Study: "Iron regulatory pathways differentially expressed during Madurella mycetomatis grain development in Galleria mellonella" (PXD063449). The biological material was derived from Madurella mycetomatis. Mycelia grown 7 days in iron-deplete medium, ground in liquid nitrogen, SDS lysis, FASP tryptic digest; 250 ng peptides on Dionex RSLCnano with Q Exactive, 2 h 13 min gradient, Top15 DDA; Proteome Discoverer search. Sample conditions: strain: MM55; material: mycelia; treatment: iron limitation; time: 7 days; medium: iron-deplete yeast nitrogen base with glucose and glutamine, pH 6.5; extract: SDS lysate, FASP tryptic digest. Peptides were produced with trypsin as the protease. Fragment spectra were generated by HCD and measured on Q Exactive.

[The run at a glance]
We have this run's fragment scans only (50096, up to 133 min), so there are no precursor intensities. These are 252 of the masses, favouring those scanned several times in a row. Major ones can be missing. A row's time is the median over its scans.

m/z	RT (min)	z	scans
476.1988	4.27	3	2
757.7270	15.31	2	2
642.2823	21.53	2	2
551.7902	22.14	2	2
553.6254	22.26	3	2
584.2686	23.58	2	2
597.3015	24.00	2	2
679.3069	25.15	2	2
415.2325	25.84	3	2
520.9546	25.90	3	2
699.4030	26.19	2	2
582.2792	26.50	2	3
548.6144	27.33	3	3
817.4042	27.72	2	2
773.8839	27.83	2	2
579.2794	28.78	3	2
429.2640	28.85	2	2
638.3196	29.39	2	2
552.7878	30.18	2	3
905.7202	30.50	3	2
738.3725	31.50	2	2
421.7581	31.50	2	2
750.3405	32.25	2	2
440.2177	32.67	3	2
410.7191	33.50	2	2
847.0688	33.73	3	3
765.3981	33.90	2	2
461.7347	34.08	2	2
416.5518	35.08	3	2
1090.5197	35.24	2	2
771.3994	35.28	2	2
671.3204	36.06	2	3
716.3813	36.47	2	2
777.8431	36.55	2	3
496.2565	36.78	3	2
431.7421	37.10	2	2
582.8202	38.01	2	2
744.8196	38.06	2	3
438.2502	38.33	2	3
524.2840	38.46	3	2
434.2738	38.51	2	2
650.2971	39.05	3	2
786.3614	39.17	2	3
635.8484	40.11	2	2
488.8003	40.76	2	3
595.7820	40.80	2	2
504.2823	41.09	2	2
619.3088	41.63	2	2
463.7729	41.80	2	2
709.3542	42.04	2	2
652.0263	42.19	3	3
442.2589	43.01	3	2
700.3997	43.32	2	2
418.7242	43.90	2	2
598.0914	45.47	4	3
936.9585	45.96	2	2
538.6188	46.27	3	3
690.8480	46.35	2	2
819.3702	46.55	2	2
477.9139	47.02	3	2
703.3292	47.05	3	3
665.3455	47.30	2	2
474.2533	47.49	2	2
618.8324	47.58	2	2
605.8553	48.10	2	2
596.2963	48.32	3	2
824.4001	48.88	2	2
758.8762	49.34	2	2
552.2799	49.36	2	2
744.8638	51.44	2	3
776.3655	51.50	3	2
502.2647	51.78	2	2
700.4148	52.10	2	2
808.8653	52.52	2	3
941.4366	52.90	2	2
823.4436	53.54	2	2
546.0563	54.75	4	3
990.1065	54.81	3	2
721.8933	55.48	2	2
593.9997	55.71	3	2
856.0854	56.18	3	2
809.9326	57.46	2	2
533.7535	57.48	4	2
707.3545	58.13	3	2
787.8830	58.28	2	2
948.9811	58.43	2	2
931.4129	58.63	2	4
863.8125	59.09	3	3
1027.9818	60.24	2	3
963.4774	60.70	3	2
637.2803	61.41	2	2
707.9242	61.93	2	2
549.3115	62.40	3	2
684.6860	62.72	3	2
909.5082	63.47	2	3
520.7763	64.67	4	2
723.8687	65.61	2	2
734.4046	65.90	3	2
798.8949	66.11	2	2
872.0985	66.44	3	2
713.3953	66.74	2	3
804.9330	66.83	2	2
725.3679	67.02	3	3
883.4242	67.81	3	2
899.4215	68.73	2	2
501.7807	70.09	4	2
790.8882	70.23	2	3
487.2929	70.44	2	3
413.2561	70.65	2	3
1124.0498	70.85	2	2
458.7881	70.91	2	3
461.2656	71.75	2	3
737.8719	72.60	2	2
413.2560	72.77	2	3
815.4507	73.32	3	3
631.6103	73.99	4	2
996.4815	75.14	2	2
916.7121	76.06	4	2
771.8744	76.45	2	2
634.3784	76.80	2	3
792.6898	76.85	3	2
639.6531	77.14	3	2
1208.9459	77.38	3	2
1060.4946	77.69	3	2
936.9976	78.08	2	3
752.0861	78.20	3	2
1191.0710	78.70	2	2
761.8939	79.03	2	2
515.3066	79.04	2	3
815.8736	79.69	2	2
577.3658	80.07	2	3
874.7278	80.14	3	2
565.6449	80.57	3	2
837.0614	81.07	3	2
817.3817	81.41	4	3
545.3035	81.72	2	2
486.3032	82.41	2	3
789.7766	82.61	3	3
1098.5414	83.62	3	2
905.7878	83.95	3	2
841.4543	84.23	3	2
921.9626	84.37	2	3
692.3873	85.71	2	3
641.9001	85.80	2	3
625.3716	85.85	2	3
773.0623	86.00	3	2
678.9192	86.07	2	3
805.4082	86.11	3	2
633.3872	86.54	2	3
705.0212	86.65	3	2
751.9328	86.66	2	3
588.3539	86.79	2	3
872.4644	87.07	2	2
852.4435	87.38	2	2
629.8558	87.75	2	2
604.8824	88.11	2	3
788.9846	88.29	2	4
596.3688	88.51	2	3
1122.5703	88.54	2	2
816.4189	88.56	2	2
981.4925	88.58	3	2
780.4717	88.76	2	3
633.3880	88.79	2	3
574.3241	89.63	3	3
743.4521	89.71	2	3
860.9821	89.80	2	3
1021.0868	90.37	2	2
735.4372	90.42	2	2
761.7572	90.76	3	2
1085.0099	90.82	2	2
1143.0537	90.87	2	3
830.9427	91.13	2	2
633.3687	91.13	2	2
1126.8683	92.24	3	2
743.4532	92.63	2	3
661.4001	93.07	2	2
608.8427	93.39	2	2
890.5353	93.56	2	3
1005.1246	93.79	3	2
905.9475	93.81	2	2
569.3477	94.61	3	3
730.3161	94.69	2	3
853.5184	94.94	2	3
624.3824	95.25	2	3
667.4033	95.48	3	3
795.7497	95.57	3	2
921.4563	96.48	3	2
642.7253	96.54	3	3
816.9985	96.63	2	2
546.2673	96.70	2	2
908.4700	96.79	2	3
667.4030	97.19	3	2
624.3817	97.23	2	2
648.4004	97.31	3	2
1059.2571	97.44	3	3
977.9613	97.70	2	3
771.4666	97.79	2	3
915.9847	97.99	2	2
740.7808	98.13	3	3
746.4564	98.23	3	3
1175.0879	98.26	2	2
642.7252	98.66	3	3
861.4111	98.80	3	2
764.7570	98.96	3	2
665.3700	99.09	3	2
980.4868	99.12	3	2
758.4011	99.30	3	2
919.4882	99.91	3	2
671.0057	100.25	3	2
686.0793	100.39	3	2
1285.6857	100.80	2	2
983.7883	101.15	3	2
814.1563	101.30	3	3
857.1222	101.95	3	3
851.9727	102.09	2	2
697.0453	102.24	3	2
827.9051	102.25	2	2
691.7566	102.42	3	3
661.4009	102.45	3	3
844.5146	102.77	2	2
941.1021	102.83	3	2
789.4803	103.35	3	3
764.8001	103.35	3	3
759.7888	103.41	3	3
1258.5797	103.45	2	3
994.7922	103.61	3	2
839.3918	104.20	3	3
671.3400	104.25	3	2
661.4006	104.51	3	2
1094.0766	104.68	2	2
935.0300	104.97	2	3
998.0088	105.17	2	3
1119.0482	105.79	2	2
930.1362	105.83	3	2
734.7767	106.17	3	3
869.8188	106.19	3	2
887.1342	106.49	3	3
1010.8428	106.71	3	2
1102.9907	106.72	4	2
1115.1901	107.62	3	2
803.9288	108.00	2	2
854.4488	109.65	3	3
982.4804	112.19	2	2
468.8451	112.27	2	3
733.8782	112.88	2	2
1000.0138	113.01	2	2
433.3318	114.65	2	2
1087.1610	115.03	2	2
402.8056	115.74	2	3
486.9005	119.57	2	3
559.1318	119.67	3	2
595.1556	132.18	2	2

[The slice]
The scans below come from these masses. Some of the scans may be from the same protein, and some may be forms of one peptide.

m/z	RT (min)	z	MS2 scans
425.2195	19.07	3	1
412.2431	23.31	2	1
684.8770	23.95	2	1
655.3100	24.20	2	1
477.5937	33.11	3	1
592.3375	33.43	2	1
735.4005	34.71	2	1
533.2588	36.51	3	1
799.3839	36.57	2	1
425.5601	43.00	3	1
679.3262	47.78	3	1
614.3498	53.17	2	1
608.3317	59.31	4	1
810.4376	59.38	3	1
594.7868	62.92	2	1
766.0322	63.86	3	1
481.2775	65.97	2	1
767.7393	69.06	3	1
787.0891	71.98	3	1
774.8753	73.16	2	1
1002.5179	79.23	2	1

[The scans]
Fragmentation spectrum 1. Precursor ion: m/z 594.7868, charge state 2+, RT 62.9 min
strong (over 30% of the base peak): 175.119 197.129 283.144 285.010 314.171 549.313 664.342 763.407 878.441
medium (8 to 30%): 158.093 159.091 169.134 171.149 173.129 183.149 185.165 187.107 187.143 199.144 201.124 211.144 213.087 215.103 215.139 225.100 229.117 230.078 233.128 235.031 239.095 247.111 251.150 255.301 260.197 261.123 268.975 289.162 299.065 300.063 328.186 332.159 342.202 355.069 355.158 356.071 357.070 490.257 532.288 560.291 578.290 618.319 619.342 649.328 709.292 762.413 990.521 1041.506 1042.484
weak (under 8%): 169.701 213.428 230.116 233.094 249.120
Interpreted peaks: [(175.119, "y1"), (549.313, "y4"), (664.342, "y5"), (763.407, "y6"), (878.441, "y7"), (1041.506, "y8"), (158.093, "y1-NH3"), (532.288, "y4-NH3"), (283.144, "a2")]
Candidate sequences:
* FYDVDNFLR: 99%

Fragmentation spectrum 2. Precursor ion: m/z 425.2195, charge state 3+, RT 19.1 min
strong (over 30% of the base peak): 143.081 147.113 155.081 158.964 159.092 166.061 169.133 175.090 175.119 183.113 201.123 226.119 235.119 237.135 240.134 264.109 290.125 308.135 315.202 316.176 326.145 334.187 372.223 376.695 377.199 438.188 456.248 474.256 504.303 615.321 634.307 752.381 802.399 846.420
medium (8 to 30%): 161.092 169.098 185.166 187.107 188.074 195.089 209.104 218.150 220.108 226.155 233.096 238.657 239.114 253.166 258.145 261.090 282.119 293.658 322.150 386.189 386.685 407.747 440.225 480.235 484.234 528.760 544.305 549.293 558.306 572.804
Interpreted peaks: [(147.113, "y1"), (218.150, "y2"), (315.202, "y3"), (372.223, "y4"), (558.306, "y5"), (615.321, "y6"), (752.381, "y7"), (376.695, "y7++"), (326.145, "b3"), (528.760, "b10++"), (201.123, "y2-NH3"), (308.135, "b3-H2O"), (161.092, "a2"), (226.119, "int GPA"), (334.187, "int HPV"), (438.188, "int HGWG"), (480.235, "int VHGW"), (634.307, "int PVHGWG"), (159.092, "imm. W")]
Candidate sequences:
* STHPVHGWGPAK: 99%

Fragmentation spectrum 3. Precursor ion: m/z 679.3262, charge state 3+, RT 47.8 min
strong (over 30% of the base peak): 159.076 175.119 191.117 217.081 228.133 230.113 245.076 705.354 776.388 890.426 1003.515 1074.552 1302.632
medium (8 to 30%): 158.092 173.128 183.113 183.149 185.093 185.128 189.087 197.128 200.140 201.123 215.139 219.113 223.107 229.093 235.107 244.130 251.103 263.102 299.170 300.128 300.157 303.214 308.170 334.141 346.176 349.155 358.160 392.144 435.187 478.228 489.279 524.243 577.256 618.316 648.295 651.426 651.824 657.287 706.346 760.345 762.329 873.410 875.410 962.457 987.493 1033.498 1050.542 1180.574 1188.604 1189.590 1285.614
Interpreted peaks: [(303.214, "y2"), (489.279, "y4"), (618.316, "y5"), (705.354, "y6"), (776.388, "y7"), (890.426, "y8"), (1003.515, "y9"), (1074.552, "y10"), (1188.604, "y11"), (1302.632, "y12"), (651.824, "y12++"), (159.076, "b2"), (230.113, "b3"), (873.410, "y8-NH3"), (1285.614, "y12-NH3"), (185.128, "int AL"), (189.087, "int SE-CO"), (191.117, "int AF-CO"), (200.140, "int IN-CO"), (217.081, "int SE"), (219.113, "int AF"), (228.133, "int IN"), (229.093, "int NN"), (235.107, "int FD-CO"), (245.076, "int DE"), (263.102, "int FD"), (299.170, "int NAL"), (300.128, "int NNA"), (334.141, "int AFD"), (358.160, "int DEI"), (392.144, "int FDE")]
Candidate sequences:
* SAAFDEINNALNASEADRK: 99%

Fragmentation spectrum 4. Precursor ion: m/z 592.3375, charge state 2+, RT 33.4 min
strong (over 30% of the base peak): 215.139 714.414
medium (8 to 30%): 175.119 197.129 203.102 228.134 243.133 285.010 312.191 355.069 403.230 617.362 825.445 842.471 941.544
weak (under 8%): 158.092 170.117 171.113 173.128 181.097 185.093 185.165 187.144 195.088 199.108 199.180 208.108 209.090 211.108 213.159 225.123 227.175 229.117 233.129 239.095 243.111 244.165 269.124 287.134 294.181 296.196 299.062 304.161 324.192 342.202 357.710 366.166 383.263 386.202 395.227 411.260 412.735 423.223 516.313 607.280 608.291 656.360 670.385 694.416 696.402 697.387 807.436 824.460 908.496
Interpreted peaks: [(175.119, "y1"), (304.161, "y2"), (403.230, "y3"), (516.313, "y4"), (617.362, "y5"), (714.414, "y6"), (357.710, "y6++"), (842.471, "y7"), (941.544, "y8"), (243.133, "b2"), (342.202, "b3"), (158.092, "y1-NH3"), (287.134, "y2-NH3"), (386.202, "y3-NH3"), (696.402, "y6-H2O"), (697.387, "y6-NH3"), (824.460, "y7-H2O"), (825.445, "y7-NH3"), (412.735, "y7-H2O++"), (225.123, "b2-H2O"), (324.192, "b3-H2O"), (215.139, "a2"), (171.113, "int PT-CO"), (181.097, "int PT-H2O"), (185.165, "int IV-CO"), (199.108, "int PT"), (211.108, "int VE-H2O"), (213.159, "int IV"), (228.134, "int VQ"), (229.117, "int VE"), (294.181, "int PTI-H2O"), (312.191, "int PTI"), (411.260, "int PTIV")]
Candidate sequences:
* EIVQPTIVER: 99%

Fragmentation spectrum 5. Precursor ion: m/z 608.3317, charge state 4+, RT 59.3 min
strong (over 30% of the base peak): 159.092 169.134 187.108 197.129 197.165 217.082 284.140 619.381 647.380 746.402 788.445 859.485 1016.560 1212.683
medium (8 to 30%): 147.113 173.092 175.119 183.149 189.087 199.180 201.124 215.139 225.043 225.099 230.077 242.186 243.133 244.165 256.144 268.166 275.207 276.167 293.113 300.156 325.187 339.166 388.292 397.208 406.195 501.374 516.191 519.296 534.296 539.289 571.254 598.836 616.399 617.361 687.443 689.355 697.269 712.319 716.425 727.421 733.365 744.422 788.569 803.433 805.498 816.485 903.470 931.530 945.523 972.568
Interpreted peaks: [(147.113, "y1"), (275.207, "y2"), (388.292, "y3"), (501.374, "y4"), (616.399, "y5"), (687.443, "y6"), (816.485, "y7"), (945.523, "y8"), (1016.560, "y9"), (1212.683, "y11"), (242.186, "b2"), (534.296, "b4"), (647.380, "b5"), (744.422, "b6"), (619.381, "a5"), (268.166, "int APV"), (300.156, "int VAE"), (397.208, "int EAPV"), (406.195, "int IEY"), (571.254, "int PWSEA"), (159.092, "imm. W")]
Candidate sequences:
* KIEYLPWSEAPVAEEADLIKK at M+1: 99%

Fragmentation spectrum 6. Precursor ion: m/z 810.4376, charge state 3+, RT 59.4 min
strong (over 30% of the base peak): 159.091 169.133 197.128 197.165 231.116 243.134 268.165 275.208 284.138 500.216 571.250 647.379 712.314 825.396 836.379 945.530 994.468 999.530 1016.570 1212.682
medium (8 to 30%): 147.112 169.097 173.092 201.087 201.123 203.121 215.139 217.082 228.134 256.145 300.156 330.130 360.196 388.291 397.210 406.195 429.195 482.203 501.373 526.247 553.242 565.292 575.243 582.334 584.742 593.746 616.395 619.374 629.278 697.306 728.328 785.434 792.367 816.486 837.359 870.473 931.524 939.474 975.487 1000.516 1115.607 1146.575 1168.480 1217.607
Interpreted peaks: [(147.112, "y1"), (275.208, "y2"), (388.291, "y3"), (501.373, "y4"), (616.395, "y5"), (816.486, "y7"), (945.530, "y8"), (1016.570, "y9"), (1212.682, "y11"), (647.379, "b5"), (1146.575, "b9"), (1217.607, "b10"), (999.530, "b8-H2O"), (1000.516, "b8-NH3"), (565.292, "b9-NH3++"), (268.165, "int APV"), (300.156, "int VAE"), (330.130, "int AEE"), (397.210, "int EAPV"), (406.195, "int IEY"), (429.195, "int VAEE"), (500.216, "int PWSE"), (526.247, "int PVAEE"), (571.250, "int PWSEA"), (159.091, "imm. W")]
Candidate sequences:
* KIEYLPWSEAPVAEEADLIKK: 99%

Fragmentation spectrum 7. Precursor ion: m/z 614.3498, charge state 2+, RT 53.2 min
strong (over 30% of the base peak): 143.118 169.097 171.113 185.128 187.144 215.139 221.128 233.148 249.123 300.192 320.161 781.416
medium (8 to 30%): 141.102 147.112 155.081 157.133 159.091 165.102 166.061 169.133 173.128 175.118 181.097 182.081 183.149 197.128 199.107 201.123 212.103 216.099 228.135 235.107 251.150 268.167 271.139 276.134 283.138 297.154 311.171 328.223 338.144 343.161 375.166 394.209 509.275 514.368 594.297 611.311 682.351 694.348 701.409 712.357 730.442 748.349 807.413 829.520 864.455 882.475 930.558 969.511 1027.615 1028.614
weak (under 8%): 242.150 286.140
Interpreted peaks: [(233.148, "y2"), (171.113, "b2"), (228.135, "b3"), (343.161, "b4"), (682.351, "b7"), (781.416, "b8"), (882.475, "b9"), (215.139, "y2-H2O"), (328.223, "y3-H2O"), (864.455, "b9-H2O"), (143.118, "a2"), (286.140, "int LGD"), (311.171, "int PNV")]
Candidate sequences:
* GLGDKPNVTLTL: 99%

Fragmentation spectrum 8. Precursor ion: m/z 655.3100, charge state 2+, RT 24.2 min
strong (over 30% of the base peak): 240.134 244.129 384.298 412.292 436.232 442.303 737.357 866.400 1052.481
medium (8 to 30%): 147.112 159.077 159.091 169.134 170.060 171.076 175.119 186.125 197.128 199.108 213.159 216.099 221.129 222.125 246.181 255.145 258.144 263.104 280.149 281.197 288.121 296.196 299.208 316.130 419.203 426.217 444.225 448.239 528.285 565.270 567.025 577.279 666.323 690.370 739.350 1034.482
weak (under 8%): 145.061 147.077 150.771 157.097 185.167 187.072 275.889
Interpreted peaks: [(175.119, "y1"), (436.232, "y4"), (565.270, "y5"), (666.323, "y6"), (737.357, "y7"), (866.400, "y8"), (1052.481, "y9"), (258.144, "b2"), (444.225, "b3"), (419.203, "y4-NH3"), (1034.482, "y9-H2O"), (240.134, "b2-H2O"), (426.217, "b3-H2O"), (159.077, "int EG-CO"), (187.072, "int EG"), (288.121, "int TEG"), (316.130, "int WE"), (159.091, "imm. W")]
Candidate sequences:
* EKWEATEGGFR: 99%

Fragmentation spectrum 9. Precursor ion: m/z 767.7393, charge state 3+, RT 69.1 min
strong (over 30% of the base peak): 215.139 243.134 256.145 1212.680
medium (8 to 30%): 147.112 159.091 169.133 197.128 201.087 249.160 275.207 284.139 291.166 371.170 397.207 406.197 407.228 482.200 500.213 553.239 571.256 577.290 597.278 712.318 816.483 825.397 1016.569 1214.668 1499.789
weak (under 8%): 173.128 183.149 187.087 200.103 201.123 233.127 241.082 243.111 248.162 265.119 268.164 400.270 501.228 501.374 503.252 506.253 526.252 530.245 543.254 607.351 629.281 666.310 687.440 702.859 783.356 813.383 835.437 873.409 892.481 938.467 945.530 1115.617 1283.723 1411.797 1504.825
Against scan 6, this peptide measures about 128.09 Da lighter. Shared peaks include that scan's y1, y2, y4, y7, y8, y9 and y11.
Interpreted peaks: [(147.112, "y1"), (275.207, "y2"), (501.374, "y4"), (687.440, "y6"), (816.483, "y7"), (945.530, "y8"), (1016.569, "y9"), (1115.617, "y10"), (1212.680, "y11"), (1283.723, "y12"), (1499.789, "y14"), (243.134, "b2"), (406.197, "b3"), (215.139, "a2"), (169.133, "int PV-CO"), (197.128, "int PV"), (201.087, "int EA"), (256.145, "int PW-CO"), (268.164, "int APV"), (284.139, "int PW"), (371.170, "int PWS"), (397.207, "int EAPV"), (500.213, "int PWSE"), (503.252, "int EYLP"), (526.252, "int PVAEE"), (159.091, "imm. W")]
Candidate sequences:
* IEYLPWSEAPVAEEADLIKK: 99%

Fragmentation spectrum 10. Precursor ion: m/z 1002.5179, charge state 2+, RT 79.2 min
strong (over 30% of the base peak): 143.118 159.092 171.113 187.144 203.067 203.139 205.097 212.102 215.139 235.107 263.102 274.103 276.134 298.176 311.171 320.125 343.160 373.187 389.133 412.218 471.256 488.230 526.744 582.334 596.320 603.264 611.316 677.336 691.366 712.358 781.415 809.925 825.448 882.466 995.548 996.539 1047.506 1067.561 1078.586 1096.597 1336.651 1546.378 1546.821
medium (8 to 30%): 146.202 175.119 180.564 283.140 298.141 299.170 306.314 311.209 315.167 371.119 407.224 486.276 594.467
Against scan 7, this peptide measures about 776.34 Da heavier. Shared peaks include scan 7's b2, b4, b8 and b9.
Interpreted peaks: [(203.139, "y2"), (407.224, "y4"), (171.113, "b2"), (343.160, "b4"), (471.256, "b5"), (781.415, "b8"), (882.466, "b9"), (995.548, "b10"), (1096.597, "b11"), (1078.586, "b11-H2O"), (143.118, "a2"), (315.167, "a4"), (274.103, "int SDA"), (276.134, "int FGA"), (311.171, "int PNV"), (320.125, "int DFG"), (389.133, "int SDAD"), (412.218, "int PNVT")]
Candidate sequences:
* GLGDKPNVTLTLSDADFGAL: 90%

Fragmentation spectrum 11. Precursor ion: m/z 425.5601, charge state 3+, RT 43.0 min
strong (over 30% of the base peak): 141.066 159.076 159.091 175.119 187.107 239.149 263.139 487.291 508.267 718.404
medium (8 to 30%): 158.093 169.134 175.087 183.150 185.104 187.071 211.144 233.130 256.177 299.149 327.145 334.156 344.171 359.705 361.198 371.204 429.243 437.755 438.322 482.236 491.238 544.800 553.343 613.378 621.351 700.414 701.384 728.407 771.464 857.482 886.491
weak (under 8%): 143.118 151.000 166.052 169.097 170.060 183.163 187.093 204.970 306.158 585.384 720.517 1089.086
Interpreted peaks: [(175.119, "y1"), (361.198, "y2"), (508.267, "y3"), (621.351, "y4"), (718.404, "y5"), (359.705, "y5++"), (437.755, "y6++"), (487.291, "y7++"), (544.800, "y8++"), (187.071, "b2"), (158.093, "y1-NH3"), (344.171, "y2-NH3"), (491.238, "y3-NH3"), (857.482, "y6-NH3"), (429.243, "y6-NH3++"), (159.076, "a2"), (183.150, "int PI-CO"), (211.144, "int PI"), (256.177, "int VR"), (306.158, "int FW-CO"), (334.156, "int FW"), (371.204, "int DVR"), (159.091, "imm. W")]
Candidate sequences:
* GEDVRPIFWR: 99%

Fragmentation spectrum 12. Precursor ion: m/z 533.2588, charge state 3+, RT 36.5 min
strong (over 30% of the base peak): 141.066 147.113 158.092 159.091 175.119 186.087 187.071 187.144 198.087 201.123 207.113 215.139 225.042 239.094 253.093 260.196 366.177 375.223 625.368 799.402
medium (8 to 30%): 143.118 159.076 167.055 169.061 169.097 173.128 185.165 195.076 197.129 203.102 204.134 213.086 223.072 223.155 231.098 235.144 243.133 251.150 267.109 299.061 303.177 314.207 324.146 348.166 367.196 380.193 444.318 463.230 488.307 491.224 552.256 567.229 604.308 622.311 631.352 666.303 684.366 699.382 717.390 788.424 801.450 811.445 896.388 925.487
Interpreted peaks: [(147.113, "y1"), (260.196, "y2"), (375.223, "y3"), (488.307, "y4"), (625.368, "y5"), (811.445, "y6"), (925.487, "y7"), (186.087, "b2"), (169.061, "b2-NH3"), (158.092, "a2"), (366.177, "int HID"), (552.256, "int WHID"), (567.229, "int ENWH"), (159.091, "imm. W")]
Candidate sequences:
* NAAGETENWHIDLK: 99%

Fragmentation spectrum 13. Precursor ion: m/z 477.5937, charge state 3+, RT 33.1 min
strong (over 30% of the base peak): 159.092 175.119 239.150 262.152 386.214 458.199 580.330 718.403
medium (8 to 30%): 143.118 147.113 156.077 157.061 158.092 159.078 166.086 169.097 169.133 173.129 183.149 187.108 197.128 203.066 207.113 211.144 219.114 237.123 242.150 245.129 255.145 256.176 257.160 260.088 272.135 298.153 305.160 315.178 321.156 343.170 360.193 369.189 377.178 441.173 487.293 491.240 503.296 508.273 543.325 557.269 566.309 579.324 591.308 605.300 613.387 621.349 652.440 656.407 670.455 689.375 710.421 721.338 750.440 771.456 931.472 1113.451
Against scan 11, this peptide measures about 156.10 Da heavier. Recurring here: that scan's y1, y3, y4, y5 and y7++. Shifted by that mass: that scan's b2 to 343.170 (b3 here).
Interpreted peaks: [(175.119, "y1"), (508.273, "y3"), (621.349, "y4"), (718.403, "y5"), (487.293, "y7++"), (343.170, "b3"), (458.199, "b4"), (557.269, "b5"), (158.092, "y1-NH3"), (491.240, "y3-NH3"), (441.173, "b4-NH3"), (315.178, "a3"), (159.092, "imm. W")]
Candidate sequences:
* RGEDVRPIFWR: 99%

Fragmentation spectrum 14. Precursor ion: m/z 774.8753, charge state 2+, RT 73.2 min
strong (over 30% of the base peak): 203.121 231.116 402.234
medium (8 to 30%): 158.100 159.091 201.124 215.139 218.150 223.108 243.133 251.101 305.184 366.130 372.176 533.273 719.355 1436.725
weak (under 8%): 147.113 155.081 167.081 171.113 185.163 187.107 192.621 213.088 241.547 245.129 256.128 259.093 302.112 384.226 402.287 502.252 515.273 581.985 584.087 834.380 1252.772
Interpreted peaks: [(147.113, "y1"), (218.150, "y2"), (305.184, "y3"), (402.234, "y4"), (533.273, "y5"), (719.355, "y6"), (834.380, "y7"), (231.116, "b2"), (201.124, "y2-NH3"), (384.226, "y4-H2O"), (203.121, "a2"), (215.139, "int LE-CO"), (243.133, "int LE"), (256.128, "int PSA"), (259.093, "int EE"), (302.112, "int DW"), (372.176, "int LEE"), (159.091, "imm. W")]
Candidate sequences:
* MVLEELDWMPSAK: 99%

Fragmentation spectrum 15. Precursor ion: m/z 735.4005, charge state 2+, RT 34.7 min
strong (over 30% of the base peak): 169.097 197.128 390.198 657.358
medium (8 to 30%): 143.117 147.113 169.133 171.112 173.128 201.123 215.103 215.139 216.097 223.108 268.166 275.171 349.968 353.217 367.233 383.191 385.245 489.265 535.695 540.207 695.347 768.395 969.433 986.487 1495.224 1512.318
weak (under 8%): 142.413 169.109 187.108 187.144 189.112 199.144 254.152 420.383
Interpreted peaks: [(147.113, "y1"), (275.171, "y3"), (390.198, "y4"), (489.265, "y5"), (657.358, "y7"), (986.487, "y10"), (171.112, "b2"), (385.245, "b4"), (201.123, "y2-NH3"), (367.233, "b4-H2O"), (143.117, "a2"), (169.097, "int PA"), (187.108, "int VN(+0.98)-CO"), (187.144, "int IT-CO"), (197.128, "int IT-H2O"), (215.103, "int VN(+0.98)"), (215.139, "int IT"), (216.097, "int SQ"), (268.166, "int PAV"), (383.191, "int PAVN(+0.98)")]
Candidate sequences:
* GLITVNSQPAVN(+0.98)GAK: 99%

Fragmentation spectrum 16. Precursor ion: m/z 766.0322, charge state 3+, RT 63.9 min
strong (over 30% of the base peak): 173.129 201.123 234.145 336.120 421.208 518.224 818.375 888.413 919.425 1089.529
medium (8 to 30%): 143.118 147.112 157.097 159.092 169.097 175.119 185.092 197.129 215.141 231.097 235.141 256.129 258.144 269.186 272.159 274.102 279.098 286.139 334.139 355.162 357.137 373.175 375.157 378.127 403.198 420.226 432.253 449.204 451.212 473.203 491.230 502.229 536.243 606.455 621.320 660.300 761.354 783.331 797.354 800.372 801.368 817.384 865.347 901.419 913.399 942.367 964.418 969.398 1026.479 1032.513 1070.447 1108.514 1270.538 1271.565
Interpreted peaks: [(175.119, "y1"), (660.300, "y5"), (761.354, "y6"), (818.375, "y7"), (919.425, "y8"), (1032.513, "y9"), (1089.529, "y10"), (185.092, "b2"), (256.129, "b3"), (403.198, "b4"), (888.413, "b9"), (800.372, "y7-H2O"), (901.419, "y8-H2O"), (451.212, "y8-H2O++"), (157.097, "a2"), (272.159, "int GLT"), (334.139, "int FGE"), (473.203, "int TNEQ"), (502.229, "int PAFGE")]
Candidate sequences:
* SPAFGELDAYGVGLTGTNEQNR: 99%
Another precursor seems to contribute: WPHDAEEVYVTGDFDDWSK/3 at m/z 766.00, with y1 147.112, y2 234.145, y3 420.226, b7 865.347, b8 964.418, y8 969.398, y9 1070.447

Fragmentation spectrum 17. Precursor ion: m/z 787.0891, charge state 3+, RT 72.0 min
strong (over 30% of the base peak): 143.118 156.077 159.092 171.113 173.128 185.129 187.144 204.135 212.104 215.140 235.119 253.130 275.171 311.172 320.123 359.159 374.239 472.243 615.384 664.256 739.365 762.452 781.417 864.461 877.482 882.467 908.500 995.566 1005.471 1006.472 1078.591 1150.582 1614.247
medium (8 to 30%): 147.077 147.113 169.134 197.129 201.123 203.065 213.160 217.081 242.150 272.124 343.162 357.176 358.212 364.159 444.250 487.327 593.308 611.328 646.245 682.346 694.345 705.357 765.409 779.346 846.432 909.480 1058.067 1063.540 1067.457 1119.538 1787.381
Against scan 10, the neutral mass is about 355.22 Da heavier. The peaks in common include scan 10's b2, b4, b8 and b9. Shifted by that mass: scan 10's y4 to 762.452 (y8 here).
Interpreted peaks: [(147.113, "y1"), (204.135, "y2"), (275.171, "y3"), (374.239, "y4"), (487.327, "y5"), (615.384, "y7"), (762.452, "y8"), (877.482, "y9"), (1063.540, "y11"), (1150.582, "y12"), (171.113, "b2"), (343.162, "b4"), (682.346, "b7"), (781.417, "b8"), (882.467, "b9"), (864.461, "b9-H2O"), (1078.591, "b11-H2O"), (143.118, "a2"), (173.128, "int VT-CO"), (185.129, "int AL"), (187.144, "int TL-CO"), (197.129, "int TL-H2O"), (201.123, "int VT"), (203.065, "int SD"), (212.104, "int PN"), (213.160, "int LV"), (215.140, "int TL"), (242.150, "int GAL"), (311.172, "int PNV"), (320.123, "int DFG")]
Candidate sequences:
* GLGDKPNVTLTLSDADFGALVAGK: 99%

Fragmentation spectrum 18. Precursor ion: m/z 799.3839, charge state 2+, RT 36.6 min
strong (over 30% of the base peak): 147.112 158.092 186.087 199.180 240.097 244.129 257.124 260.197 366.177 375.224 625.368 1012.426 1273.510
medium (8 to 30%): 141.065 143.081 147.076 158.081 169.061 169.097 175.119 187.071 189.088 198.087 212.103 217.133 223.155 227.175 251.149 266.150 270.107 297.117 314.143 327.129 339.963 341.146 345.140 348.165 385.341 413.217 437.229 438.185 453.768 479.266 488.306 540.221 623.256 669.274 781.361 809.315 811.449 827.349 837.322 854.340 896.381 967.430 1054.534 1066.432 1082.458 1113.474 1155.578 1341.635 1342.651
The same neutral mass as scan 12, in a different charge state and at about the same time. Recurring here: scan 12's b2, y1, y2, y3, y4, y5 and y6.
Interpreted peaks: [(147.112, "y1"), (260.197, "y2"), (375.224, "y3"), (488.306, "y4"), (625.368, "y5"), (811.449, "y6"), (1054.534, "y8"), (1155.578, "y9"), (1341.635, "y11"), (186.087, "b2"), (257.124, "b3"), (314.143, "b4"), (169.061, "b2-NH3"), (240.097, "b3-NH3"), (297.117, "b4-NH3"), (158.092, "a2"), (143.081, "int AA"), (187.071, "int GE"), (223.155, "int HI-CO"), (251.149, "int HI"), (327.129, "int TEN-H2O"), (345.140, "int TEN"), (366.177, "int HID"), (437.229, "int WHI"), (438.185, "int NWH")]
Candidate sequences:
* NAAGETENWHIDLK: 99%

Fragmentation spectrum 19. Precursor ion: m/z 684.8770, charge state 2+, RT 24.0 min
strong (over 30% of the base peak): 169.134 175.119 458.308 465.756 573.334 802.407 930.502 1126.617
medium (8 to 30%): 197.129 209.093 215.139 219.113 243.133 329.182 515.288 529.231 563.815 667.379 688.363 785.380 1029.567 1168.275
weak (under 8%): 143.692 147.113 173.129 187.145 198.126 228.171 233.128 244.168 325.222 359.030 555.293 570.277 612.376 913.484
Interpreted peaks: [(175.119, "y1"), (458.308, "y4"), (573.334, "y5"), (688.363, "y6"), (802.407, "y7"), (930.502, "y8"), (465.756, "y8++"), (1029.567, "y9"), (515.288, "y9++"), (1126.617, "y10"), (563.815, "y10++"), (243.133, "b2"), (785.380, "y7-NH3"), (913.484, "y8-NH3"), (215.139, "a2"), (169.134, "int PV-CO"), (197.129, "int PV"), (228.171, "int VK"), (325.222, "int PVK")]
Candidate sequences:
* LEPVKNDDLAVR: 99%

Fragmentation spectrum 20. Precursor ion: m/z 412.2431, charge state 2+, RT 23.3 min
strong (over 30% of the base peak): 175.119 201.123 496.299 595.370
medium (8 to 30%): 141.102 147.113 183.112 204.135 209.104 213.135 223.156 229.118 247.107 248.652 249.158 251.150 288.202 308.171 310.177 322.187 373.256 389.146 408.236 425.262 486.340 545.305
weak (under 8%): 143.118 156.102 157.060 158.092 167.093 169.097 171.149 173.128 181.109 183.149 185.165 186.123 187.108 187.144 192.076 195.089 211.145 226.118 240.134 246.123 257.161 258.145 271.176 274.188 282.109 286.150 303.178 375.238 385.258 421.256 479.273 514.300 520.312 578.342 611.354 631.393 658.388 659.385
Interpreted peaks: [(175.119, "y1"), (288.202, "y2"), (425.262, "y3"), (496.299, "y4"), (248.652, "y4++"), (595.370, "y5"), (229.118, "b2"), (158.092, "y1-NH3"), (271.176, "y2-NH3"), (408.236, "y3-NH3"), (479.273, "y4-NH3"), (578.342, "y5-NH3"), (310.177, "b3-H2O"), (201.123, "a2"), (181.109, "int AH-CO"), (209.104, "int AH"), (223.156, "int HI-CO"), (251.150, "int HI"), (308.171, "int VAH"), (322.187, "int AHI"), (421.256, "int LVAH")]
Candidate sequences:
* DLVAHIR: 98%

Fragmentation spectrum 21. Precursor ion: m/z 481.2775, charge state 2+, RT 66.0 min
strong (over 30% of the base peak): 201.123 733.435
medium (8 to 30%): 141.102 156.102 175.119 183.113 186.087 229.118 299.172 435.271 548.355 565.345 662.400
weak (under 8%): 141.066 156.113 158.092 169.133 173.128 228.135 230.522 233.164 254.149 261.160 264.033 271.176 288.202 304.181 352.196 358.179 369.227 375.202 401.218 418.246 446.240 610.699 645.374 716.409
Interpreted peaks: [(175.119, "y1"), (288.202, "y2"), (435.271, "y3"), (548.355, "y4"), (662.400, "y5"), (733.435, "y6"), (229.118, "b2"), (158.092, "y1-NH3"), (271.176, "y2-NH3"), (418.246, "y3-NH3"), (645.374, "y5-NH3"), (716.409, "y6-NH3"), (201.123, "a2"), (186.087, "int AN"), (228.135, "int NL"), (233.164, "int LF-CO"), (261.160, "int LF"), (299.172, "int IAN"), (375.202, "int NLF"), (446.240, "int ANLF")]
Candidate sequences:
* DIANLFIR: 99%

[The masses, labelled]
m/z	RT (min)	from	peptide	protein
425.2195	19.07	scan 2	STHPVHGWGPAK	Methylenetetrahydrofolate reductase 1 (A0A175W7M4)
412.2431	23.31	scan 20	DLVAHIR	Methylenetetrahydrofolate reductase 1 (A0A175W7M4)
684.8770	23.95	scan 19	LEPVKNDDLAVR	Methylenetetrahydrofolate reductase 1 (A0A175W7M4)
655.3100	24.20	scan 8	EKWEATEGGFR	Methylenetetrahydrofolate reductase 1 (A0A175W7M4)
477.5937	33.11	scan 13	RGEDVRPIFWR	Methylenetetrahydrofolate reductase 1 (A0A175W7M4)
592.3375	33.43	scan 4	EIVQPTIVER	Methylenetetrahydrofolate reductase 1 (A0A175W7M4)
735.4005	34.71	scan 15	GLITVNSQPAVN(+0.98)GAK	Methylenetetrahydrofolate reductase 1 (A0A175W7M4)
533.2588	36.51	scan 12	NAAGETENWHIDLK	Fatty acid-binding protein (A0A175VR80)
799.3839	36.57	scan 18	NAAGETENWHIDLK	Fatty acid-binding protein (A0A175VR80)
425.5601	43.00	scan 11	GEDVRPIFWR	Methylenetetrahydrofolate reductase 1 (A0A175W7M4)
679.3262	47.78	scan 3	SAAFDEINNALNASEADRK	Fatty acid-binding protein (A0A175VR80)
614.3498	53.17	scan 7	GLGDKPNVTLTL	Fatty acid-binding protein (A0A175VR80)
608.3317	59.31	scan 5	KIEYLPWSEAPVAEEADLIKK at M+1	Methylenetetrahydrofolate reductase 1 (A0A175W7M4)
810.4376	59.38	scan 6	KIEYLPWSEAPVAEEADLIKK	Methylenetetrahydrofolate reductase 1 (A0A175W7M4)
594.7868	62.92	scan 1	FYDVDNFLR	Methylenetetrahydrofolate reductase 1 (A0A175W7M4)
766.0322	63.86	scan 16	SPAFGELDAYGVGLTGTNEQNR	Methylenetetrahydrofolate reductase 1 (A0A175W7M4)
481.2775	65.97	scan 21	DIANLFIR	Methylenetetrahydrofolate reductase 1 (A0A175W7M4)
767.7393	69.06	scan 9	IEYLPWSEAPVAEEADLIKK	Methylenetetrahydrofolate reductase 1 (A0A175W7M4)
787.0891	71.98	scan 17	GLGDKPNVTLTLSDADFGALVAGK	Fatty acid-binding protein (A0A175VR80)
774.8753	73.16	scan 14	MVLEELDWMPSAK	Methylenetetrahydrofolate reductase 1 (A0A175W7M4)
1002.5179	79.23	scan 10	GLGDKPNVTLTLSDADFGAL	Fatty acid-binding protein (A0A175VR80)

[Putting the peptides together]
- Scans 1, 2, 4, 5, 6, 8, 9, 11, 13, 14, 15, 16, 19, 20 and 21: 14 peptides of Methylenetetrahydrofolate reductase 1 (MMYC01_204394, A0A175W7M4). These scans cover residues 119-129, 133-139, 186-194, 240-251, 286-298, 316-326, 352-373, 384-391, 396-416, 425-451 and 514-523 of its 611 residues.
- Scans 3, 7, 10, 12, 17 and 18: 5 peptides of Fatty acid-binding protein (MMYC01_209353, A0A175VR80). These scans cover residues 11-29, 45-58 and 66-89 of its 126 residues.